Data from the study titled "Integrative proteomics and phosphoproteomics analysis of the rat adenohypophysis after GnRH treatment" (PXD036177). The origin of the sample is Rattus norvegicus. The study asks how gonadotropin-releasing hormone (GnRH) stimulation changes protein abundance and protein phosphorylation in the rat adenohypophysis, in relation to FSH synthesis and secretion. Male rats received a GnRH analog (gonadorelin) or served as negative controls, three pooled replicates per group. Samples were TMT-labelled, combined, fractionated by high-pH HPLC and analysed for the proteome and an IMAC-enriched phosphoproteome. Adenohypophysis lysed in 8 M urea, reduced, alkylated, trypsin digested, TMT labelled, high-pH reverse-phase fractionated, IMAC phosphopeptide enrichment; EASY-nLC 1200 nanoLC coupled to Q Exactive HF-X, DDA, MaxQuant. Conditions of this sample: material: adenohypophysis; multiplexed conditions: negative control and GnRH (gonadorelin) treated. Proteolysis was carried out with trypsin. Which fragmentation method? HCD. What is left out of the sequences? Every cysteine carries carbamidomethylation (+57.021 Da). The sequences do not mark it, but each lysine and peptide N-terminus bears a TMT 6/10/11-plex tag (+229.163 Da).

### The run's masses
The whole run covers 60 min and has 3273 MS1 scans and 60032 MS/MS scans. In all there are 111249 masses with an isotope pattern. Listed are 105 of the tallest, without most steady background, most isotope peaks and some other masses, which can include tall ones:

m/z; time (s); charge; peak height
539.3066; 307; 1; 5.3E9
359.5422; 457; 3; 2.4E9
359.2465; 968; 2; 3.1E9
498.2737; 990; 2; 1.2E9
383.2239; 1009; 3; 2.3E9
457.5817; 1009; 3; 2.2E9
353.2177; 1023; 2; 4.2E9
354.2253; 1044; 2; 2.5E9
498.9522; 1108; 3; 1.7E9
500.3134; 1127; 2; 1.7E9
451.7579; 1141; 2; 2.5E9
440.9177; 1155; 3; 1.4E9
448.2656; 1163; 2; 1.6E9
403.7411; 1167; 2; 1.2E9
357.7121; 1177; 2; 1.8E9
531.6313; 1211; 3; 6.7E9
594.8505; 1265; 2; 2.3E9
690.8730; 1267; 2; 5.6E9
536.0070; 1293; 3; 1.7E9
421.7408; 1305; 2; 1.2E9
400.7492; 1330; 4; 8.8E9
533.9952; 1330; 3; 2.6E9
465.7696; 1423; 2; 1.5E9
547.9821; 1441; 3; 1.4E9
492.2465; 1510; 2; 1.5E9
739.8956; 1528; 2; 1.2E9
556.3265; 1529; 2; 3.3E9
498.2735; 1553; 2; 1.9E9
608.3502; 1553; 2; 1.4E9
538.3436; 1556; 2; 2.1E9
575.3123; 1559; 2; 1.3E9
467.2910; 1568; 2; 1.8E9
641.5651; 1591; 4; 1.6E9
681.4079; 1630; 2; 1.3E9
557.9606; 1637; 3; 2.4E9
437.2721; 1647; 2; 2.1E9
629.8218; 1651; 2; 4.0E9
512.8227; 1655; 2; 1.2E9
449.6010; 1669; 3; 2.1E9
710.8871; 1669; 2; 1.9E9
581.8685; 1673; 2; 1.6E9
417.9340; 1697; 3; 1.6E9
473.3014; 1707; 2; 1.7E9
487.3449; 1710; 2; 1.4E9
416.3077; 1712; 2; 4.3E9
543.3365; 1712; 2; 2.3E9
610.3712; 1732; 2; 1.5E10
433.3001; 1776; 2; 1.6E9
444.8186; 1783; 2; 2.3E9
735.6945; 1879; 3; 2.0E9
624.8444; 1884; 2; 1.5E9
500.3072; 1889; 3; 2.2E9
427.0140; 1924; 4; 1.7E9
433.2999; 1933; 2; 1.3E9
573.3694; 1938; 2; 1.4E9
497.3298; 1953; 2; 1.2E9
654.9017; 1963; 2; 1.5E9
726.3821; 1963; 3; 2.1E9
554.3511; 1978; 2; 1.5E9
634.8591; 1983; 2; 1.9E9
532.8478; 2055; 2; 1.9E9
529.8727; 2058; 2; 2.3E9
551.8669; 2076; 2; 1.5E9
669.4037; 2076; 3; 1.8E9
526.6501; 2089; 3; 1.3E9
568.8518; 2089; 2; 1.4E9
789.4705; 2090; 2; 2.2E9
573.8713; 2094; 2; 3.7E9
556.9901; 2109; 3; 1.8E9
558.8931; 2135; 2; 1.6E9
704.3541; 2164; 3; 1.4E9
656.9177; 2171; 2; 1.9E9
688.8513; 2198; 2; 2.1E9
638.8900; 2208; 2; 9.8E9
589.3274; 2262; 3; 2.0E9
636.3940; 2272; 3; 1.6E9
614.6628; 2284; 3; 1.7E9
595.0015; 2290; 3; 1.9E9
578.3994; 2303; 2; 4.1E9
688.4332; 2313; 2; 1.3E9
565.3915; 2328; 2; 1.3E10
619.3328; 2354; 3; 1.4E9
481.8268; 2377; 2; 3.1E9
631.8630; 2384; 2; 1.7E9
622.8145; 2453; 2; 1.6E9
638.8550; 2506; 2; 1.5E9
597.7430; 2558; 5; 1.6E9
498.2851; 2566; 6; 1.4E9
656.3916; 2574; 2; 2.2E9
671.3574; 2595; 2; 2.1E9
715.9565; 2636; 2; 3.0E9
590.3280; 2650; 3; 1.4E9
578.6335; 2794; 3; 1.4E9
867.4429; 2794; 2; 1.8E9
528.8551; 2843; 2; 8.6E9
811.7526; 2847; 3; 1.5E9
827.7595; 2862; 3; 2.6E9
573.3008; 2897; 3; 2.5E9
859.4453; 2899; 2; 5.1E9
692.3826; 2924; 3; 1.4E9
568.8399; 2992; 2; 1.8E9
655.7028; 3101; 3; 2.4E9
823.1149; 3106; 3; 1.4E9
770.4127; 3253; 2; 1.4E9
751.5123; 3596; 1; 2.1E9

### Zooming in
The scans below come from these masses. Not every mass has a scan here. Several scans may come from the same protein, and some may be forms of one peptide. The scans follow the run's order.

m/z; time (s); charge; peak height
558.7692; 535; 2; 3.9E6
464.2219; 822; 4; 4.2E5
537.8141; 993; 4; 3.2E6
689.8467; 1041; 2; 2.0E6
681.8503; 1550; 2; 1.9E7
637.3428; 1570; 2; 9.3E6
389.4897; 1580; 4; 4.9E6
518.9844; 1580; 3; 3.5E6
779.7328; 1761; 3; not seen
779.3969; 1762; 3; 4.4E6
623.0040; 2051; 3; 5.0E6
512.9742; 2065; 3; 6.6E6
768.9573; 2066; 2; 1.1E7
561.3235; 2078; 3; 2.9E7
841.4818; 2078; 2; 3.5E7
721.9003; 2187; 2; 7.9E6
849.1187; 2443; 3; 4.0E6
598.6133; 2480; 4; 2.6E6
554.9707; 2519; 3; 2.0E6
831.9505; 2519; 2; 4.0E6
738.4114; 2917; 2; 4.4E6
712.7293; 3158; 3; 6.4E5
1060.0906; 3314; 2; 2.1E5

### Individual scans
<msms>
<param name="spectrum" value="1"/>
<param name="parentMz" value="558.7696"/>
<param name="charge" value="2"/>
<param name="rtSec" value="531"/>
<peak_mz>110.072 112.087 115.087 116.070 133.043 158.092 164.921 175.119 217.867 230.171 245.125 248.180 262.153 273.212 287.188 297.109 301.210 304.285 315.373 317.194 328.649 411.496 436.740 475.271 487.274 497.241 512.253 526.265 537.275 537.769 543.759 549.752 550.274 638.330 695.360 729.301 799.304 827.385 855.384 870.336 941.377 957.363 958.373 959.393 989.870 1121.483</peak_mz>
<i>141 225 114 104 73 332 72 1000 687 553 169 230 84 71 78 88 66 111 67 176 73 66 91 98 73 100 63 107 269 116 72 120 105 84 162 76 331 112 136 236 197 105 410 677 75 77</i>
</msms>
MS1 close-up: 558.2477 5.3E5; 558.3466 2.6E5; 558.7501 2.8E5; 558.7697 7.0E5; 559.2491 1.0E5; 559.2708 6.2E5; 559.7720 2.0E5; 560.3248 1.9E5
Best candidate: GTSYGCSR 99%
From: Serine/arginine-rich splicing factor 9 (Srsf9, Q5PPI1)
Explained peaks: 112.087 -> R-NH3 immonium, 133.043 -> C(cam) immonium, 158.092 -> y(1)-NH3, 175.119 -> y(1), 230.171 -> tag ion, 245.125 -> y(2)-NH3, 262.153 -> y(2), 287.188 -> b(1), 475.271 -> b(3), 638.330 -> b(4), 695.360 -> b(5), 729.301 -> y(6), 855.384 -> b(6)

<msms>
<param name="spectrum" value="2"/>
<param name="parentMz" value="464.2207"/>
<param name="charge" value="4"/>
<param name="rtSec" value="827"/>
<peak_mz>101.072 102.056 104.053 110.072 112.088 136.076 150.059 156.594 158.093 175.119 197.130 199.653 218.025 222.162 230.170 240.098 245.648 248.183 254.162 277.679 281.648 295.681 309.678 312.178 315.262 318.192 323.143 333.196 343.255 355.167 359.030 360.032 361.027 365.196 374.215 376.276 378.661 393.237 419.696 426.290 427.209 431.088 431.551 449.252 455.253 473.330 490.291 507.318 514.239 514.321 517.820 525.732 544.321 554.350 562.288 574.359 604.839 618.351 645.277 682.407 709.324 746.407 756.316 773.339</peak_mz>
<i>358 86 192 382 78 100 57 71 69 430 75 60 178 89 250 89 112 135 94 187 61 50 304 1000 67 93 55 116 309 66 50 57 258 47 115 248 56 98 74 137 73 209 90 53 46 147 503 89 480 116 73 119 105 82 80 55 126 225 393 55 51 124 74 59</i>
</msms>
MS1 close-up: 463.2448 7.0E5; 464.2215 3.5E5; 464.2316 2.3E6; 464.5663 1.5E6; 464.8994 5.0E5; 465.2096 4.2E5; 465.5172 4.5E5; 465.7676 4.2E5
Best candidate: SHCHSPDMEGLQAR 90%
From: FLYWCH-type zinc finger-containing protein 1 (Flywch1, F7FDF2)
Explained peaks: 101.072 -> Q immonium, 102.056 -> E immonium, 104.053 -> M immonium, 110.072 -> H immonium, 112.088 -> R-NH3 immonium, 158.093 -> y(1)-NH3, 175.119 -> y(1), 230.170 -> tag ion, 374.215 -> y(3), 419.696 -> b(5)++, 525.732 -> b(7)++, 544.321 -> y(5)
Apparently also in the isolation window: IM(ox)QQMSDHR [z=3] - 312.178 -> y(2), 427.209 -> y(3), 490.291 -> b(2), 514.239 -> y(4), 618.351 -> b(3), 645.277 -> y(5), 746.407 -> b(4), 773.339 -> y(6)

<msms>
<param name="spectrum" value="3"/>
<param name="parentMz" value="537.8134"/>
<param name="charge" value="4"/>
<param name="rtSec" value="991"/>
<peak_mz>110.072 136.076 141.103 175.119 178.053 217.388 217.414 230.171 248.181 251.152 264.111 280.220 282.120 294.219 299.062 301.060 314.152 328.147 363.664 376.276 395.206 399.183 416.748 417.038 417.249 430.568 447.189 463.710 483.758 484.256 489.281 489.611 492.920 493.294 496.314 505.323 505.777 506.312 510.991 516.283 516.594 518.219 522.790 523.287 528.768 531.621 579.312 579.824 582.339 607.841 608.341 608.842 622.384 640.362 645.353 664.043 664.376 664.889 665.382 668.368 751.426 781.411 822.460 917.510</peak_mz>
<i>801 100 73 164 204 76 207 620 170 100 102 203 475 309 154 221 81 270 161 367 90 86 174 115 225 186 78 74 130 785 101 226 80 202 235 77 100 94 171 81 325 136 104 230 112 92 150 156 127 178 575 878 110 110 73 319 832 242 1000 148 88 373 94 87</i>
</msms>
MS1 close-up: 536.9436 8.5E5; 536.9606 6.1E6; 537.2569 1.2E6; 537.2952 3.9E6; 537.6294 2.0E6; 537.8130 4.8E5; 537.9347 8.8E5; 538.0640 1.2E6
Best candidate: KPEGDGDKEEK 90%
From: Arsenite-resistance protein 2 (Srrt, A0A8I6AM26)
Explained peaks: 230.171 -> tag ion, 294.219 -> b(1)++, 376.276 -> y(1), 493.294 -> b(5)++, 496.314 -> y(4)++, 505.323 -> y(2), 579.312 -> b(7)++, 582.339 -> y(6)++, 668.368 -> y(8)++, 781.411 -> y(10)++, 822.460 -> b(9)++

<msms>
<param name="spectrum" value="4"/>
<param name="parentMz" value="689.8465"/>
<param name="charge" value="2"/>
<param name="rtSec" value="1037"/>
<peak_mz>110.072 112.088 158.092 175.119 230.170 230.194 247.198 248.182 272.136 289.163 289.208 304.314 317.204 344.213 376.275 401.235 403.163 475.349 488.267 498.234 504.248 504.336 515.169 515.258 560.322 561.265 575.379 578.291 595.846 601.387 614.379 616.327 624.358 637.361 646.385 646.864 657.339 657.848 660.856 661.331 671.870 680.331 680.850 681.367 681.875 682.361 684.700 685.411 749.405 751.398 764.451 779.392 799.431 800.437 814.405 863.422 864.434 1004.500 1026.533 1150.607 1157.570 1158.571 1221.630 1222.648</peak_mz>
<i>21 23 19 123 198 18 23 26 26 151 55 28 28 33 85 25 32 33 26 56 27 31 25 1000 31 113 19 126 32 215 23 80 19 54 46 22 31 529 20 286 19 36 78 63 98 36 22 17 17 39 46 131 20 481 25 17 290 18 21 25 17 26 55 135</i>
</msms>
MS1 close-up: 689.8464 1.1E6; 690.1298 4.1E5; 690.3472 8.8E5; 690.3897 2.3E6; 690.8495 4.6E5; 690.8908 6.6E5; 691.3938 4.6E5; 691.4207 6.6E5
Best candidate: SM(ox)TLADPENR 99%
From: Beta-1-syntrophin (Sntb1, A6HRH8)
Explained peaks: 112.088 -> R-NH3 immonium, 158.092 -> y(1)-NH3, 175.119 -> y(1), 230.170 -> tag ion, 272.136 -> y(2)-NH3, 289.163 -> y(2), 289.208 -> a(1), 317.204 -> b(1), 498.234 -> y(4)-NH3, 515.258 -> y(4), 657.848 -> prec-CH4SO++, 685.411 -> b(5)-CH4SO, 749.405 -> b(5), 800.437 -> b(6)-CH4SO, 814.405 -> y(7), 864.434 -> b(6), 1026.533 -> b(8)-CH4SO

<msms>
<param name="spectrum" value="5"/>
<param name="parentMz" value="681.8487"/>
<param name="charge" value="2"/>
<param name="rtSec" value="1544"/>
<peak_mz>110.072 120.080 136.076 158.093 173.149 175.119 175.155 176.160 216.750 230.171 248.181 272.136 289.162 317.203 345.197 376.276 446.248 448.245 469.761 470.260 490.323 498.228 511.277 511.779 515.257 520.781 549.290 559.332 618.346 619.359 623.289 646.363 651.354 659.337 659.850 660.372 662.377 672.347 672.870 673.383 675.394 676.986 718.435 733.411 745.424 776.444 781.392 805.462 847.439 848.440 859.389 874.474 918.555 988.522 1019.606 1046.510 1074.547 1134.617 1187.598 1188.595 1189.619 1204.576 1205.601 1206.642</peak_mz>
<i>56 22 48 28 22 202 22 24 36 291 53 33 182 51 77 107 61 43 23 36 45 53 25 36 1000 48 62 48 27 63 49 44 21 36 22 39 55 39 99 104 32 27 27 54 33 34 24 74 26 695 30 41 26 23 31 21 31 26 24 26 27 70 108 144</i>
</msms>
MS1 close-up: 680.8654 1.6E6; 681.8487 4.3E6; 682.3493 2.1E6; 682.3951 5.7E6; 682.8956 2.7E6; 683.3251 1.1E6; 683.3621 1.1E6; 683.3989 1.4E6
Against scan 4, the neutral mass is about 16.00 Da lighter. Shared peaks include scan 4's b(1), y(1), y(2) and y(4). Shifted by that mass: that scan's b(5) to 733.411, b(6) to 848.440.
Best candidate: SMTLADPENR 99%
From: Beta-1-syntrophin (Sntb1, A6HRH8)
Explained peaks: 158.093 -> y(1)-NH3, 175.119 -> y(1), 230.171 -> tag ion, 272.136 -> y(2)-NH3, 289.162 -> y(2), 317.203 -> b(1), 448.245 -> b(2), 498.228 -> y(4)-NH3, 515.257 -> y(4), 549.290 -> b(3), 662.377 -> b(4), 733.411 -> b(5), 848.440 -> b(6), 1046.510 -> y(9), 1074.547 -> b(8), 1188.595 -> b(9)
Apparently also in the isolation window: DTISVENK [z=2] - 376.276 -> y(1), 446.248 -> b(2), 490.323 -> y(2), 559.332 -> b(3), 619.359 -> y(3), 646.363 -> b(4), 718.435 -> y(4), 805.462 -> y(5), 874.474 -> b(6), 988.522 -> b(7)

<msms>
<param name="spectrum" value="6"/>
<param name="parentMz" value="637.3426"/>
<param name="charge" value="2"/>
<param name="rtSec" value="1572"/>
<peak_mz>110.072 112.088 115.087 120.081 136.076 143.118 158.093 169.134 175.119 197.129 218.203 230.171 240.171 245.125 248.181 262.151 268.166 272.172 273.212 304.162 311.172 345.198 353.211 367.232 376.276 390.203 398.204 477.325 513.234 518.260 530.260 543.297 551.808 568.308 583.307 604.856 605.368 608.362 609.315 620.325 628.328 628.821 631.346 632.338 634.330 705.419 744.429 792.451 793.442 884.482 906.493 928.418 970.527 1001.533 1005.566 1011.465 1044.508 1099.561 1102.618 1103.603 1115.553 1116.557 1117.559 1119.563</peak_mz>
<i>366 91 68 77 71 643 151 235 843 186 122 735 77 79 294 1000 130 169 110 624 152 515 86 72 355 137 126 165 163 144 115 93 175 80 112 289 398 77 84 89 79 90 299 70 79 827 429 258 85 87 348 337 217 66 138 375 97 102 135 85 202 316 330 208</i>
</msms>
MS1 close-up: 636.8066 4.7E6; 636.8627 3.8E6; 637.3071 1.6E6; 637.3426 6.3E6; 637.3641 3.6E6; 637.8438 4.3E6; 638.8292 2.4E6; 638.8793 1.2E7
Best candidate: CQILPEER 99%
From: Tubulin-specific chaperone E (Tbce, Q5FVQ9)
Explained peaks: 112.088 -> R-NH3 immonium, 158.093 -> y(1)-NH3, 175.119 -> y(1), 230.171 -> tag ion, 304.162 -> y(2), 390.203 -> b(1), 513.234 -> y(4)-NH3, 518.260 -> b(2), 530.260 -> y(4), 631.346 -> b(3), 744.429 -> b(4), 884.482 -> y(7), 970.527 -> b(6), 1099.561 -> b(7)

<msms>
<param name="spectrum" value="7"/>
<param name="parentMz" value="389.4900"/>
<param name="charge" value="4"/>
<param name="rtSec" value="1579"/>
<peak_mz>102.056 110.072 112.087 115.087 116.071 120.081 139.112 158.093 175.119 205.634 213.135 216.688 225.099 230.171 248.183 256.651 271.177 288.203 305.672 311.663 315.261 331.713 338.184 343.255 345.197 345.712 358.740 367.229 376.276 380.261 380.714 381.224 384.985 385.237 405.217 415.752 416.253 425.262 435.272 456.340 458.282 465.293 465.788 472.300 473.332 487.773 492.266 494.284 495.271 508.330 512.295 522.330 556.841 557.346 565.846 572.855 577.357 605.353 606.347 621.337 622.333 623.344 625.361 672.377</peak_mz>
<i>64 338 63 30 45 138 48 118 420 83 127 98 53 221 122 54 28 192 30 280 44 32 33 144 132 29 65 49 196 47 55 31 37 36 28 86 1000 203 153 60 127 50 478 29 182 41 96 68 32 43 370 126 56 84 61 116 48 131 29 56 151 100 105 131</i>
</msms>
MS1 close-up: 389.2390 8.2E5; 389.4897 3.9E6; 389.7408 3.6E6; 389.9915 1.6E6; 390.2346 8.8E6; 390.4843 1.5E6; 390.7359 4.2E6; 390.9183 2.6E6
Best candidate: EKDVLSHLR 99%
From: RUN and FYVE domain containing 2 (Rufy2, A0A0G2K4D6)
Explained peaks: 102.056 -> E immonium, 110.072 -> H immonium, 112.087 -> R-NH3 immonium, 158.093 -> y(1)-NH3, 175.119 -> y(1), 213.135 -> y(3)++, 225.099 -> int(SH), 230.171 -> tag ion, 256.651 -> y(4)++, 271.177 -> y(2)-NH3, 288.203 -> y(2), 338.184 -> int(LSH), 358.740 -> b(2)++, 384.985 -> prec-H2O++++, 385.237 -> prec-NH3++++, 416.253 -> b(3)++, 425.262 -> y(3), 465.788 -> b(4)++, 494.284 -> y(4)-H2O, 495.271 -> y(4)-NH3, 512.295 -> y(4), 522.330 -> b(5)++, 556.841 -> b(6)-H2O++, 565.846 -> b(6)++

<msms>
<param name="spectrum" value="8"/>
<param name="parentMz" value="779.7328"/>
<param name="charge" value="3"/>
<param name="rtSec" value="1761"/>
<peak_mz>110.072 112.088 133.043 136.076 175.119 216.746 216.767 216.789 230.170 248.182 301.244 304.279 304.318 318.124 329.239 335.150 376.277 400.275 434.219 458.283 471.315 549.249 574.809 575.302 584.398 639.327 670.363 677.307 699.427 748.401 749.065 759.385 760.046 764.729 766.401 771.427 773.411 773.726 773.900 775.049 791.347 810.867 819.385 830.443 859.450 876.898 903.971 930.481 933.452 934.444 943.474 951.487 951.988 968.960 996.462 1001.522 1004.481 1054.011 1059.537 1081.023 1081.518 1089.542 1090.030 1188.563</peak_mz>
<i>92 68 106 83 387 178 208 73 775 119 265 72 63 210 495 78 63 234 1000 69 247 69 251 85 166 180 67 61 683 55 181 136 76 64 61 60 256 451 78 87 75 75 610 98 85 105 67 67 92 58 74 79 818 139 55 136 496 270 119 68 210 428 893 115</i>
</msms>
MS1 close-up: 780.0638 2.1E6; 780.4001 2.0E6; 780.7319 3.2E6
Best candidate: VAALDCAEEKNQDVCR picked at isotope +1 99%
From: Sulfhydryl oxidase (Qsox2, D3ZP13)
Explained peaks: 112.088 -> R-NH3 immonium, 133.043 -> C(cam) immonium, 175.119 -> y(1), 230.170 -> tag ion, 301.244 -> a(1), 318.124 -> y(2)-NH3, 329.239 -> b(1), 335.150 -> y(2), 400.275 -> b(2), 434.219 -> y(3), 471.315 -> b(3), 549.249 -> y(4), 574.809 -> y(7)++, 584.398 -> b(4), 639.327 -> y(8)++, 677.307 -> y(5), 699.427 -> b(5), 773.726 -> prec-NH3+++, 791.347 -> y(6), 810.867 -> y(11)-NH3++, 819.385 -> y(11)++, 830.443 -> b(11)++, 859.450 -> b(6), 876.898 -> y(12)++, 930.481 -> b(7), 933.452 -> y(13)++, 943.474 -> b(13)-NH3++, 951.988 -> b(13)++, 968.960 -> y(14)++, 1001.522 -> b(14)++, 1004.481 -> y(15)++, 1059.537 -> b(8)

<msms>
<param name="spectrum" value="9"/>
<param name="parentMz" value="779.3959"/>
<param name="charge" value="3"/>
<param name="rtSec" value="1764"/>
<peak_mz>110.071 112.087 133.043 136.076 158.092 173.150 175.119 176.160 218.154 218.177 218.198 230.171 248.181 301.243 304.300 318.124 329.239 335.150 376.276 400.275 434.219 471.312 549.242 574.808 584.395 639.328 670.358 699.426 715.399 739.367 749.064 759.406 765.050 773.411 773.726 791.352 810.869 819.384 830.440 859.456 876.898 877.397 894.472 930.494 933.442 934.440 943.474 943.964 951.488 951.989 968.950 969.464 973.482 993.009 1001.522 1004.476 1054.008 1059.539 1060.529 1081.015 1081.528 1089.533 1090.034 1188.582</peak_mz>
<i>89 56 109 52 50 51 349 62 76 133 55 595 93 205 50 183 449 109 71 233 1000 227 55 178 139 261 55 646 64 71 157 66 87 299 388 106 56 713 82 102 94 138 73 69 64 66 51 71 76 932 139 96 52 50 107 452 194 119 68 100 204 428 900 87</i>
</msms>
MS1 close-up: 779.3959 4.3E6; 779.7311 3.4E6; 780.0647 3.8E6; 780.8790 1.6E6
Best candidate: VAALDCAEEKNQDVCR 99%
From: Sulfhydryl oxidase (Qsox2, D3ZP13)
Explained peaks: 112.087 -> R-NH3 immonium, 133.043 -> C(cam) immonium, 158.092 -> y(1)-NH3, 175.119 -> y(1), 230.171 -> tag ion, 301.243 -> a(1), 318.124 -> y(2)-NH3, 329.239 -> b(1), 335.150 -> y(2), 400.275 -> b(2), 434.219 -> y(3), 471.312 -> b(3), 549.242 -> y(4), 574.808 -> y(7)++, 584.395 -> b(4), 639.328 -> y(8)++, 699.426 -> b(5), 715.399 -> int(KNQD), 739.367 -> y(10)++, 773.726 -> prec-NH3+++, 791.352 -> y(6), 810.869 -> y(11)-NH3++, 819.384 -> y(11)++, 830.440 -> b(11)++, 859.456 -> b(6), 876.898 -> y(12)++, 877.397 -> y(12)++ 13C, 894.472 -> b(12)++, 930.494 -> b(7), 933.442 -> y(13)++, 943.474 -> b(13)-NH3++, 951.989 -> b(13)++, 968.950 -> y(14)++, 993.009 -> b(14)-NH3++, 1001.522 -> b(14)++, 1004.476 -> y(15)++, 1059.539 -> b(8), 1081.528 -> b(15)++, 1188.582 -> b(9)

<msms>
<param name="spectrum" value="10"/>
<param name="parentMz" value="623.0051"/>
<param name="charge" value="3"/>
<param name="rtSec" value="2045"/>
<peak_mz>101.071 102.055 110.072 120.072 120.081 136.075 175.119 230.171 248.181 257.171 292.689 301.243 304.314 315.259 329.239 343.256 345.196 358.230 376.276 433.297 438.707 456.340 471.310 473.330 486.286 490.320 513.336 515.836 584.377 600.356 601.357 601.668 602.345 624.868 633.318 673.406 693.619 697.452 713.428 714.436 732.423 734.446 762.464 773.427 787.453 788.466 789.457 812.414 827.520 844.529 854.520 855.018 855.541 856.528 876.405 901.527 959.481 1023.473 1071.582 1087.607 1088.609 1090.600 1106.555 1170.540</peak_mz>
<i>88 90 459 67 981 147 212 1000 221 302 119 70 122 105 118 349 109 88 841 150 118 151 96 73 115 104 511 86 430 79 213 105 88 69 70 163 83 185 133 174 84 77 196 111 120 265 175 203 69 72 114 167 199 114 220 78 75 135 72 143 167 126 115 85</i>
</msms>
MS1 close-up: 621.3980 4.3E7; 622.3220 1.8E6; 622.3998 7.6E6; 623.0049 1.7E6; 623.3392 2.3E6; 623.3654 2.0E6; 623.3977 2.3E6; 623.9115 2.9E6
Best candidate: QQM(ox)QDFFLAHK 99%
From: Arsenite-resistance protein 2 (Srrt, A0A8I6AM26)
Explained peaks: 101.071 -> Q immonium, 110.072 -> H immonium, 120.081 -> F immonium, 230.171 -> tag ion, 257.171 -> y(2)++, 292.689 -> y(3)++, 358.230 -> b(1), 376.276 -> y(1), 486.286 -> b(2), 513.336 -> y(2), 584.377 -> y(3), 601.668 -> prec-CH4SO+++, 633.318 -> b(3), 697.452 -> y(4), 812.414 -> b(5)-CH4SO, 844.529 -> y(5), 876.405 -> b(5), 959.481 -> b(6)-CH4SO, 1023.473 -> b(6), 1088.609 -> y(7)-H2O, 1170.540 -> b(7)

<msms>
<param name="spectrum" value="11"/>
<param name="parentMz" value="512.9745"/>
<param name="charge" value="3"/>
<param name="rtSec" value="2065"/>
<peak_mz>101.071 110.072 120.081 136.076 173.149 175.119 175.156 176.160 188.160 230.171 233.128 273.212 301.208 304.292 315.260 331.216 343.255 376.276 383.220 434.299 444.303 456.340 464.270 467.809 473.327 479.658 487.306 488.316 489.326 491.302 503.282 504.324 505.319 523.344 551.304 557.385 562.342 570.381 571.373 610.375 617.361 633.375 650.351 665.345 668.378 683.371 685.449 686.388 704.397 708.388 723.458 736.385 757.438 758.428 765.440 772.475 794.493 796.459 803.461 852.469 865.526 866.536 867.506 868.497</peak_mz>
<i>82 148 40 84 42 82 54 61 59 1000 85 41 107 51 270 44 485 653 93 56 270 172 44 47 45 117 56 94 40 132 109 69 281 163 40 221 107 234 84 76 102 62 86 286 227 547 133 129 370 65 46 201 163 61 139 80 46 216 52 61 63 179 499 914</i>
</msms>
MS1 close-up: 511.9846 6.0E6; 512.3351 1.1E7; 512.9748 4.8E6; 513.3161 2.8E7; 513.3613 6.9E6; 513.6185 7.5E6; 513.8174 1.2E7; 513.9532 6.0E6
Best candidate: TIIQSPYEK 99%
From: Beta-1-syntrophin (Sntb1, A6HRH8)
Explained peaks: 101.071 -> Q immonium, 136.076 -> Y immonium, 230.171 -> tag ion, 331.216 -> b(1), 376.276 -> y(1), 383.220 -> y(4)++, 444.303 -> b(2), 487.306 -> y(2)-H2O, 505.319 -> y(2), 557.385 -> b(3), 668.378 -> y(3), 685.449 -> b(4), 765.440 -> y(4), 772.475 -> b(5), 852.469 -> y(5)
Apparently also in the isolation window: YASNAVSESLIR [z=3] - 175.119 -> y(1), 464.270 -> b(2), 488.316 -> y(4), 551.304 -> b(3), 617.361 -> y(5), 665.345 -> b(4), 704.397 -> y(6), 736.385 -> b(5), 803.461 -> y(7)

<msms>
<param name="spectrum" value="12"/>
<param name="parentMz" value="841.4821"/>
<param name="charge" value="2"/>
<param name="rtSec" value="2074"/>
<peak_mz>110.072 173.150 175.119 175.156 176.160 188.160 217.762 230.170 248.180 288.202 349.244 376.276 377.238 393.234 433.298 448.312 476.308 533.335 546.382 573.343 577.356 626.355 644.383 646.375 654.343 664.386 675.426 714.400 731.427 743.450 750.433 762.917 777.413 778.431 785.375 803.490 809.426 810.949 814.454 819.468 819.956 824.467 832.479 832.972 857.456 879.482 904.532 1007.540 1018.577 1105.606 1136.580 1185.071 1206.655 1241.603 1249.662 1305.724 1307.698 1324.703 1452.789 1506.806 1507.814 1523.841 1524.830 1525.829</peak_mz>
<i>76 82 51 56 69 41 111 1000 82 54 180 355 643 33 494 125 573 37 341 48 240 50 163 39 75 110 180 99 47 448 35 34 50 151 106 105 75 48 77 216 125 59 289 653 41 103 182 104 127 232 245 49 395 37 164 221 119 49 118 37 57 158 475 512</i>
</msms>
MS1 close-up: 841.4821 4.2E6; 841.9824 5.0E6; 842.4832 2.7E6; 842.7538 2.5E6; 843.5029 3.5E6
Best candidate: FVTSNTQELGK 99%
From: Arsenite-resistance protein 2 (Srrt, A0A8I6AM26)
Explained peaks: 230.170 -> tag ion, 349.244 -> a(1), 376.276 -> y(1), 377.238 -> b(1), 433.298 -> y(2), 448.312 -> a(2), 476.308 -> b(2), 546.382 -> y(3), 577.356 -> b(3), 646.375 -> b(4)-H2O, 664.386 -> b(4), 675.426 -> y(4), 750.433 -> a(5), 778.431 -> b(5), 803.490 -> y(5), 832.479 -> prec-H2O++, 832.972 -> prec-NH3++, 879.482 -> b(6), 904.532 -> y(6), 1007.540 -> b(7), 1018.577 -> y(7), 1105.606 -> y(8), 1136.580 -> b(8), 1206.655 -> y(9), 1249.662 -> b(9), 1305.724 -> y(10)

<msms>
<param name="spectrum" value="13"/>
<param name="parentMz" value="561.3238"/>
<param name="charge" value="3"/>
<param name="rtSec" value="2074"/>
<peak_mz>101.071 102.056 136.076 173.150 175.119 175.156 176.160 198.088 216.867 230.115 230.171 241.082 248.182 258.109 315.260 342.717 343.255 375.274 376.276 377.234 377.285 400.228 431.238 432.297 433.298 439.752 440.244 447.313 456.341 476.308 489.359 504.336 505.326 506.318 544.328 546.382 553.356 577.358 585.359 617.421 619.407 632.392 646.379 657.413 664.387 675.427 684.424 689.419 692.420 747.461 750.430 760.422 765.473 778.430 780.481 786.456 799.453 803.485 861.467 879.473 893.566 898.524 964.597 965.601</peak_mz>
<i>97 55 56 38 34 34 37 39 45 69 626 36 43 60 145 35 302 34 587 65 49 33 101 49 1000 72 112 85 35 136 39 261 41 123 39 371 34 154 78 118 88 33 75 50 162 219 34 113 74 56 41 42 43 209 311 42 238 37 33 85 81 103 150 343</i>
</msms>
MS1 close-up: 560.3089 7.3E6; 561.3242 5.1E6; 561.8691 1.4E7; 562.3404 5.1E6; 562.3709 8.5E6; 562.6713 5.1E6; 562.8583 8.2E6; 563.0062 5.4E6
The same neutral mass as scan 12, at another charge and at about the same time. Recurring here: that scan's b(4), b(5), b(6), y(1), y(2), y(3), y(4) and y(5).
Best candidate: FVTSNTQELGK 99%
From: Arsenite-resistance protein 2 (Srrt, A0A8I6AM26)
Explained peaks: 101.071 -> Q immonium, 102.056 -> E immonium, 230.115 -> int(TQ), 230.171 -> tag ion, 258.109 -> int(QE), 376.276 -> y(1), 433.298 -> y(2), 476.308 -> b(2), 546.382 -> y(3), 577.358 -> b(3), 646.379 -> b(4)-H2O, 657.413 -> y(4)-H2O, 664.387 -> b(4), 675.427 -> y(4), 760.422 -> b(5)-H2O, 778.430 -> b(5), 786.456 -> y(5)-NH3, 803.485 -> y(5), 861.467 -> b(6)-H2O, 879.473 -> b(6)

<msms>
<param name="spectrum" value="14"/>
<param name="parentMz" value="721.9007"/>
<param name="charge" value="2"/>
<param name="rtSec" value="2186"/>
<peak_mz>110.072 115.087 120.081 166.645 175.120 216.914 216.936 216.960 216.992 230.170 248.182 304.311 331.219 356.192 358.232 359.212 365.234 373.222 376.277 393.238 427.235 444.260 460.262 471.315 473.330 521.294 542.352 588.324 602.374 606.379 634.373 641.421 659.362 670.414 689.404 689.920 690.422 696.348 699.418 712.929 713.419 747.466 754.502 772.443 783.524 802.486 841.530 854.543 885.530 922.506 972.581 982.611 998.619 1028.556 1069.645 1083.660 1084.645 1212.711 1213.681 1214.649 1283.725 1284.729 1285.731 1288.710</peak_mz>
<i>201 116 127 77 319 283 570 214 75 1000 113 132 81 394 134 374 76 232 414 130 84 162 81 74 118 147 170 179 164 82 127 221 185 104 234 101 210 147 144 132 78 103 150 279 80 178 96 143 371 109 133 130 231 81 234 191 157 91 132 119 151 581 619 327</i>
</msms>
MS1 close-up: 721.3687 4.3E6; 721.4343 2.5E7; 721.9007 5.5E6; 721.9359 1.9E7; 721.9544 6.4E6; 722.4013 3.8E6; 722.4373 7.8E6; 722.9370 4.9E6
Best candidate: unidentified

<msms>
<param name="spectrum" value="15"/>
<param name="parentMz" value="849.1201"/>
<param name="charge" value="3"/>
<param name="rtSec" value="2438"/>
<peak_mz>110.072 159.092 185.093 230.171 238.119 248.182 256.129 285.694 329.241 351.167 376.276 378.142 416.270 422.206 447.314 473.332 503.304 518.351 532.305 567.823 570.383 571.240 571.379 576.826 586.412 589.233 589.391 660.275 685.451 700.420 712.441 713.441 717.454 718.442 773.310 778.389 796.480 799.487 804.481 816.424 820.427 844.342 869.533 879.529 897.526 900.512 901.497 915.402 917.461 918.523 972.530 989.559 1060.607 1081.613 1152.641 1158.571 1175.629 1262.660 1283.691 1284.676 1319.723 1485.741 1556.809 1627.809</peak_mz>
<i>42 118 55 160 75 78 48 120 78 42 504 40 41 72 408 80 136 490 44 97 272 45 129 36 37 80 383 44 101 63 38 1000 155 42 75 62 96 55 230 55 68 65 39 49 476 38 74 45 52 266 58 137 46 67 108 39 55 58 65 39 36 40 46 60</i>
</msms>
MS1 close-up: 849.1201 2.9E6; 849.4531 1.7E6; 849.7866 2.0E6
Best candidate: VSSPLPSPSAMSDAANSQAAAK 99%
From: GATA zinc finger domain containing 2B (Gatad2b, A0A0G2JZR6)
Explained peaks: 185.093 -> int(SP), 230.171 -> tag ion, 238.119 -> int(PSA-H2O), 256.129 -> int(PSA), 329.241 -> b(1), 376.276 -> y(1), 416.270 -> b(2), 447.314 -> y(2), 503.304 -> b(3), 518.351 -> y(3), 571.379 -> y(4)-H2O, 589.233 -> int(PSAMSD), 589.391 -> y(4), 685.451 -> a(5), 700.420 -> y(5)-NH3, 713.441 -> b(5), 717.454 -> y(5), 804.481 -> y(6), 869.533 -> a(7), 897.526 -> b(7), 900.512 -> y(7)-H2O, 901.497 -> y(7)-NH3, 918.523 -> y(7), 972.530 -> y(8)-NH3, 989.559 -> y(8), 1060.607 -> y(9), 1081.613 -> b(9), 1152.641 -> b(10), 1175.629 -> y(10), 1262.660 -> y(11), 1283.691 -> b(11), 1485.741 -> b(13), 1627.809 -> b(15)

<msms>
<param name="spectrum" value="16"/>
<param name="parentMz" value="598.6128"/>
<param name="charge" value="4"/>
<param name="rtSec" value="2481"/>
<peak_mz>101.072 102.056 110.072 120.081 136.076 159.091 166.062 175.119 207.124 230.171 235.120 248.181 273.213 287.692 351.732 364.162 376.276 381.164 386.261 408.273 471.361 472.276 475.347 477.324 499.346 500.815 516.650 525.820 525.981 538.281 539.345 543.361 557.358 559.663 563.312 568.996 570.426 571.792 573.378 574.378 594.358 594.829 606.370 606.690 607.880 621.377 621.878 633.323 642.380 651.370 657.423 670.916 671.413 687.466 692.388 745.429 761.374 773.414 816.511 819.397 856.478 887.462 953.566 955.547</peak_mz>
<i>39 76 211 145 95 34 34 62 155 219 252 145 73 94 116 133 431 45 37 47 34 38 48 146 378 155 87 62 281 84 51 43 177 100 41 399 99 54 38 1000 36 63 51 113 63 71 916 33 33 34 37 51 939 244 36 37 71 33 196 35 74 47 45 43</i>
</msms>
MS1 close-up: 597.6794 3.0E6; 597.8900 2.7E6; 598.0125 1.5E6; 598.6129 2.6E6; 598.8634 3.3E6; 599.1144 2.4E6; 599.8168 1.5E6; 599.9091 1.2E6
Best candidate: KDLANLEVPHELPTK 99%
From: GATA zinc finger domain containing 2B (Gatad2b, A0A0G2JZR6)
Explained peaks: 102.056 -> E immonium, 110.072 -> H immonium, 207.124 -> int(PH-CO), 230.171 -> tag ion, 235.120 -> int(PH), 287.692 -> y(3)++, 351.732 -> b(2)++, 364.162 -> int(PHE), 376.276 -> y(1), 408.273 -> b(3)++, 477.324 -> y(2), 500.815 -> b(5)++, 525.981 -> b(10)+++, 557.358 -> b(6)++, 568.996 -> b(11)+++, 574.378 -> y(3), 594.358 -> prec-NH3++++, 606.690 -> b(12)+++, 621.878 -> b(7)++, 671.413 -> b(8)++, 687.466 -> y(4), 816.511 -> y(5), 953.566 -> y(6)

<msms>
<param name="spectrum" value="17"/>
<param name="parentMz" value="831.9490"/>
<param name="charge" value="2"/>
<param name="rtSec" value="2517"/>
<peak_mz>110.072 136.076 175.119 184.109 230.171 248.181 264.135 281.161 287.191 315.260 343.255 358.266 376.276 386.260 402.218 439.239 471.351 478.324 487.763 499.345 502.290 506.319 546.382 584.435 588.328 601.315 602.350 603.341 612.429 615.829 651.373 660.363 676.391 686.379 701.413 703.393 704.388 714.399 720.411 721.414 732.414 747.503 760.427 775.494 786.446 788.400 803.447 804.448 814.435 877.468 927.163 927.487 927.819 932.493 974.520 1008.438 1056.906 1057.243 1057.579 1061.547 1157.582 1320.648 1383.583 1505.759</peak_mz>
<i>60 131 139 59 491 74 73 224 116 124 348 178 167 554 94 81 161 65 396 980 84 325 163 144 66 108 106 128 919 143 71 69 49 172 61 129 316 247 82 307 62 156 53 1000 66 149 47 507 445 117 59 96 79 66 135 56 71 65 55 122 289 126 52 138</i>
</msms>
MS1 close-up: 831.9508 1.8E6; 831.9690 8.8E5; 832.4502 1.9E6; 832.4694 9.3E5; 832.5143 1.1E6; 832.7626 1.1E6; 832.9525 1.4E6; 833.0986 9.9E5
Best candidate: LYPEAEEIGASVR 99%
From: RUN and FYVE domain containing 2 (Rufy2, A0A0G2K4D6)
Explained peaks: 136.076 -> Y immonium, 175.119 -> y(1), 230.171 -> tag ion, 315.260 -> a(1), 343.255 -> b(1), 478.324 -> a(2), 506.319 -> b(2), 714.399 -> b(4)-H2O, 732.414 -> b(4), 803.447 -> b(5), 932.493 -> b(6), 1061.547 -> b(7), 1157.582 -> y(11), 1320.648 -> y(12)

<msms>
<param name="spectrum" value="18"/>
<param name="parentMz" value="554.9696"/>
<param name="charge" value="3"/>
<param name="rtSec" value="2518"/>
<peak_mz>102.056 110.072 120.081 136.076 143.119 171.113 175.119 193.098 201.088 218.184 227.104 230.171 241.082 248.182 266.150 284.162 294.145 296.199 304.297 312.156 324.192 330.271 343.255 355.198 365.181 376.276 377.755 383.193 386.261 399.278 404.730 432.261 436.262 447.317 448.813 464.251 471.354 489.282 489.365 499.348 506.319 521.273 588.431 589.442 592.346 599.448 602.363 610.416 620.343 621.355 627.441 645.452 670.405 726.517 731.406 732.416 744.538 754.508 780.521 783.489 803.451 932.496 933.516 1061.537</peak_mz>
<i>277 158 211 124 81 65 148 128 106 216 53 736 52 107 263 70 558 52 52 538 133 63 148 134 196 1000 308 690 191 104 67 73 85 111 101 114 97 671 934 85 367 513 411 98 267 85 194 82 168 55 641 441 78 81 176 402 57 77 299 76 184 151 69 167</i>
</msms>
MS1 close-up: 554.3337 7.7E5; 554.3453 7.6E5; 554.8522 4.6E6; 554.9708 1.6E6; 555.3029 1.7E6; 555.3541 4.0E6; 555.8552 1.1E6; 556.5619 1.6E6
The same neutral mass as scan 17, at another charge and at about the same time. Recurring here: scan 17's b(1), b(2), b(4), b(5), b(6), b(7) and y(1).
Best candidate: LYPEAEEIGASVR 99%
From: RUN and FYVE domain containing 2 (Rufy2, A0A0G2K4D6)
Explained peaks: 102.056 -> E immonium, 136.076 -> Y immonium, 175.119 -> y(1), 230.171 -> tag ion, 343.255 -> b(1), 432.261 -> y(4), 489.282 -> y(5), 506.319 -> b(2), 602.363 -> y(6), 731.406 -> y(7), 732.416 -> b(4), 803.451 -> b(5), 932.496 -> b(6), 1061.537 -> b(7)

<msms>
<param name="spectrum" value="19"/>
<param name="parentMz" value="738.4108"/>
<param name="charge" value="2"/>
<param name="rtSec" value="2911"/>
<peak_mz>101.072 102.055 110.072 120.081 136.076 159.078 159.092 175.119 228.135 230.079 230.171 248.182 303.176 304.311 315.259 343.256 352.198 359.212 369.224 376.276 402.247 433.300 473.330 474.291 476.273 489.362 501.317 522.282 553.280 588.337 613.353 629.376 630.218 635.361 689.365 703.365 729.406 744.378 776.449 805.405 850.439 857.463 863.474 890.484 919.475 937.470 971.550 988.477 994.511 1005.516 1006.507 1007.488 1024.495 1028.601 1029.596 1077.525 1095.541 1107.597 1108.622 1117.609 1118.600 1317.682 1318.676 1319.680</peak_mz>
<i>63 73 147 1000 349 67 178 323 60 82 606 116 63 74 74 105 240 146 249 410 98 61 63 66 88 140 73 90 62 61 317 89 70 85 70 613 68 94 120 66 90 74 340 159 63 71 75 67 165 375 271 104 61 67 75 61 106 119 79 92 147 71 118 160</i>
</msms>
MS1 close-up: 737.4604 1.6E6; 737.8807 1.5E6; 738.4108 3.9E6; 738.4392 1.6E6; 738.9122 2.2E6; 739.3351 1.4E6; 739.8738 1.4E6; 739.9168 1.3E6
Best candidate: EYLLDMIPPR 99%
From: GATA zinc finger domain containing 2B (Gatad2b, A0A0G2JZR6)
Explained peaks: 102.055 -> E immonium, 136.076 -> Y immonium, 175.119 -> y(1), 230.171 -> tag ion, 352.198 -> y(3)-NH3, 359.212 -> b(1), 369.224 -> y(3), 522.282 -> b(2), 613.353 -> y(5), 635.361 -> b(3), 729.406 -> prec-H2O++, 863.474 -> b(5), 994.511 -> b(6), 1107.597 -> b(7), 1117.609 -> y(9)

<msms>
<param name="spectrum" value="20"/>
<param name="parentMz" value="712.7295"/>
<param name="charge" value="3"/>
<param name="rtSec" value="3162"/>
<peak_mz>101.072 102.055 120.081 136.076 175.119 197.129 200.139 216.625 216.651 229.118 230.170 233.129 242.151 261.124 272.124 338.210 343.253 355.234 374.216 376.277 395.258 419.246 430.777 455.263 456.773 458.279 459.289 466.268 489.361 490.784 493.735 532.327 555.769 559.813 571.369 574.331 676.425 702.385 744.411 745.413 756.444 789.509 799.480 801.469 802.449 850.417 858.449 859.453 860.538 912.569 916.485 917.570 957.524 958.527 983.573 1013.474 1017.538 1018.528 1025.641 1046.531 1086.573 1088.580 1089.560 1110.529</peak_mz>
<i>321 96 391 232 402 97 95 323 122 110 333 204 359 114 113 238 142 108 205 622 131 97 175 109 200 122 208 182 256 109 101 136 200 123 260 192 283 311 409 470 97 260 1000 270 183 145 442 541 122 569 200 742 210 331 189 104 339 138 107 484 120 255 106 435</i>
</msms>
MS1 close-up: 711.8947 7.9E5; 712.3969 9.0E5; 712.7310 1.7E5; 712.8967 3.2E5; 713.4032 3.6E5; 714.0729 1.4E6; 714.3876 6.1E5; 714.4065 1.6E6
Best candidate: EVILDLIPYDNIM(ox)VSR picked at isotope +1 99%
From: Sulfhydryl oxidase (Qsox2, D3ZP13)
Explained peaks: 102.055 -> E immonium, 136.076 -> Y immonium, 175.119 -> y(1), 230.170 -> tag ion, 458.279 -> b(2), 555.769 -> y(9)++, 571.369 -> b(3), 799.480 -> b(5), 850.417 -> y(7), 912.569 -> b(6), 1013.474 -> y(8), 1025.641 -> b(7), 1046.531 -> y(9)-CH4SO, 1110.529 -> y(9)

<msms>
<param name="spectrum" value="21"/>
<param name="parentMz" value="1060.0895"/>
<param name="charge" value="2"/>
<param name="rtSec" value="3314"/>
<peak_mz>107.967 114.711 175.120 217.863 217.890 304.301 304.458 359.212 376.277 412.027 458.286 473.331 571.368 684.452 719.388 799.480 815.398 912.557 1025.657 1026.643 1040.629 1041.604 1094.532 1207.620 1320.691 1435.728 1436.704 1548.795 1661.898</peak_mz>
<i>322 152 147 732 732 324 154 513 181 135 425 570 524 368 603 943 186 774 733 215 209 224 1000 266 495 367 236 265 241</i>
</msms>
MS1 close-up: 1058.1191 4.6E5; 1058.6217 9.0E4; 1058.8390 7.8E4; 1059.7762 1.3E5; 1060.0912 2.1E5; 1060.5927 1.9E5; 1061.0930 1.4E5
Best candidate: EVILDLIPYDNIMVSR 99%
From: Sulfhydryl oxidase (Qsox2, D3ZP13)
Explained peaks: 175.120 -> y(1), 359.212 -> b(1), 458.286 -> b(2), 571.368 -> b(3), 684.452 -> b(4), 719.388 -> y(6), 799.480 -> b(5), 912.557 -> b(6), 1025.657 -> b(7), 1094.532 -> y(9), 1207.620 -> y(10), 1320.691 -> y(11), 1435.728 -> y(12), 1548.795 -> y(13), 1661.898 -> y(14)

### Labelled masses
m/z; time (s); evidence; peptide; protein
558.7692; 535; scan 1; GTSYGCSR; Srsf9
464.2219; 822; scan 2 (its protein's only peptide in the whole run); SHCHSPDMEGLQAR; Flywch1 (rests on one peptide)
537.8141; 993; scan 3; KPEGDGDKEEK; Srrt
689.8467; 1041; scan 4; SM(ox)TLADPENR; Sntb1
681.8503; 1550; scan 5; SMTLADPENR; Sntb1
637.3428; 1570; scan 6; CQILPEER; Tbce
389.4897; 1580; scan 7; EKDVLSHLR; Rufy2
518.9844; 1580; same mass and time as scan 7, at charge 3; EKDVLSHLR; Rufy2
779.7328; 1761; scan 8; VAALDCAEEKNQDVCR picked at isotope +1; Qsox2
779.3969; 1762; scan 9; VAALDCAEEKNQDVCR; Qsox2
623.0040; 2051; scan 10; QQM(ox)QDFFLAHK; Srrt
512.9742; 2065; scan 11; TIIQSPYEK; Sntb1
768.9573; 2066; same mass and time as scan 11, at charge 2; TIIQSPYEK; Sntb1
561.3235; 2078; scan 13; FVTSNTQELGK; Srrt
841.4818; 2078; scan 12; FVTSNTQELGK; Srrt
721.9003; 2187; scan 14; not assigned; -
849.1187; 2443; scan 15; VSSPLPSPSAMSDAANSQAAAK; Gatad2b
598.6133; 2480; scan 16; KDLANLEVPHELPTK; Gatad2b
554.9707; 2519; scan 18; LYPEAEEIGASVR; Rufy2
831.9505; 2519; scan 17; LYPEAEEIGASVR; Rufy2
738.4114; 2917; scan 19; EYLLDMIPPR; Gatad2b
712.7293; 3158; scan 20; EVILDLIPYDNIM(ox)VSR picked at isotope +1; Qsox2
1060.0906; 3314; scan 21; EVILDLIPYDNIMVSR; Qsox2

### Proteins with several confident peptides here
- Scans 3, 10, 12 and 13: 3 peptides of Arsenite-resistance protein 2 (Srrt, A0A8I6AM26). These scans cover residues 182-192, 327-337 and 699-709 of its 874 residues.
- Scans 4, 5 and 11: 2 peptides of Beta-1-syntrophin (Sntb1, A6HRH8). These scans cover residues 255-264 and 478-486 of its 539 residues.
- Scans 7, 17 and 18: 2 peptides of RUN and FYVE domain containing 2 (Rufy2, A0A0G2K4D6). These scans cover residues 212-224 and 597-605 of its 723 residues.
- Scans 8, 9, 20 and 21: 2 peptides of Sulfhydryl oxidase (Qsox2, D3ZP13). These scans cover residues 161-176 and 269-284 of its 742 residues.
- Scans 15, 16 and 19: 3 peptides of GATA zinc finger domain containing 2B (Gatad2b, A0A0G2JZR6). These scans cover residues 57-71, 337-358 and 579-588 of its 598 residues.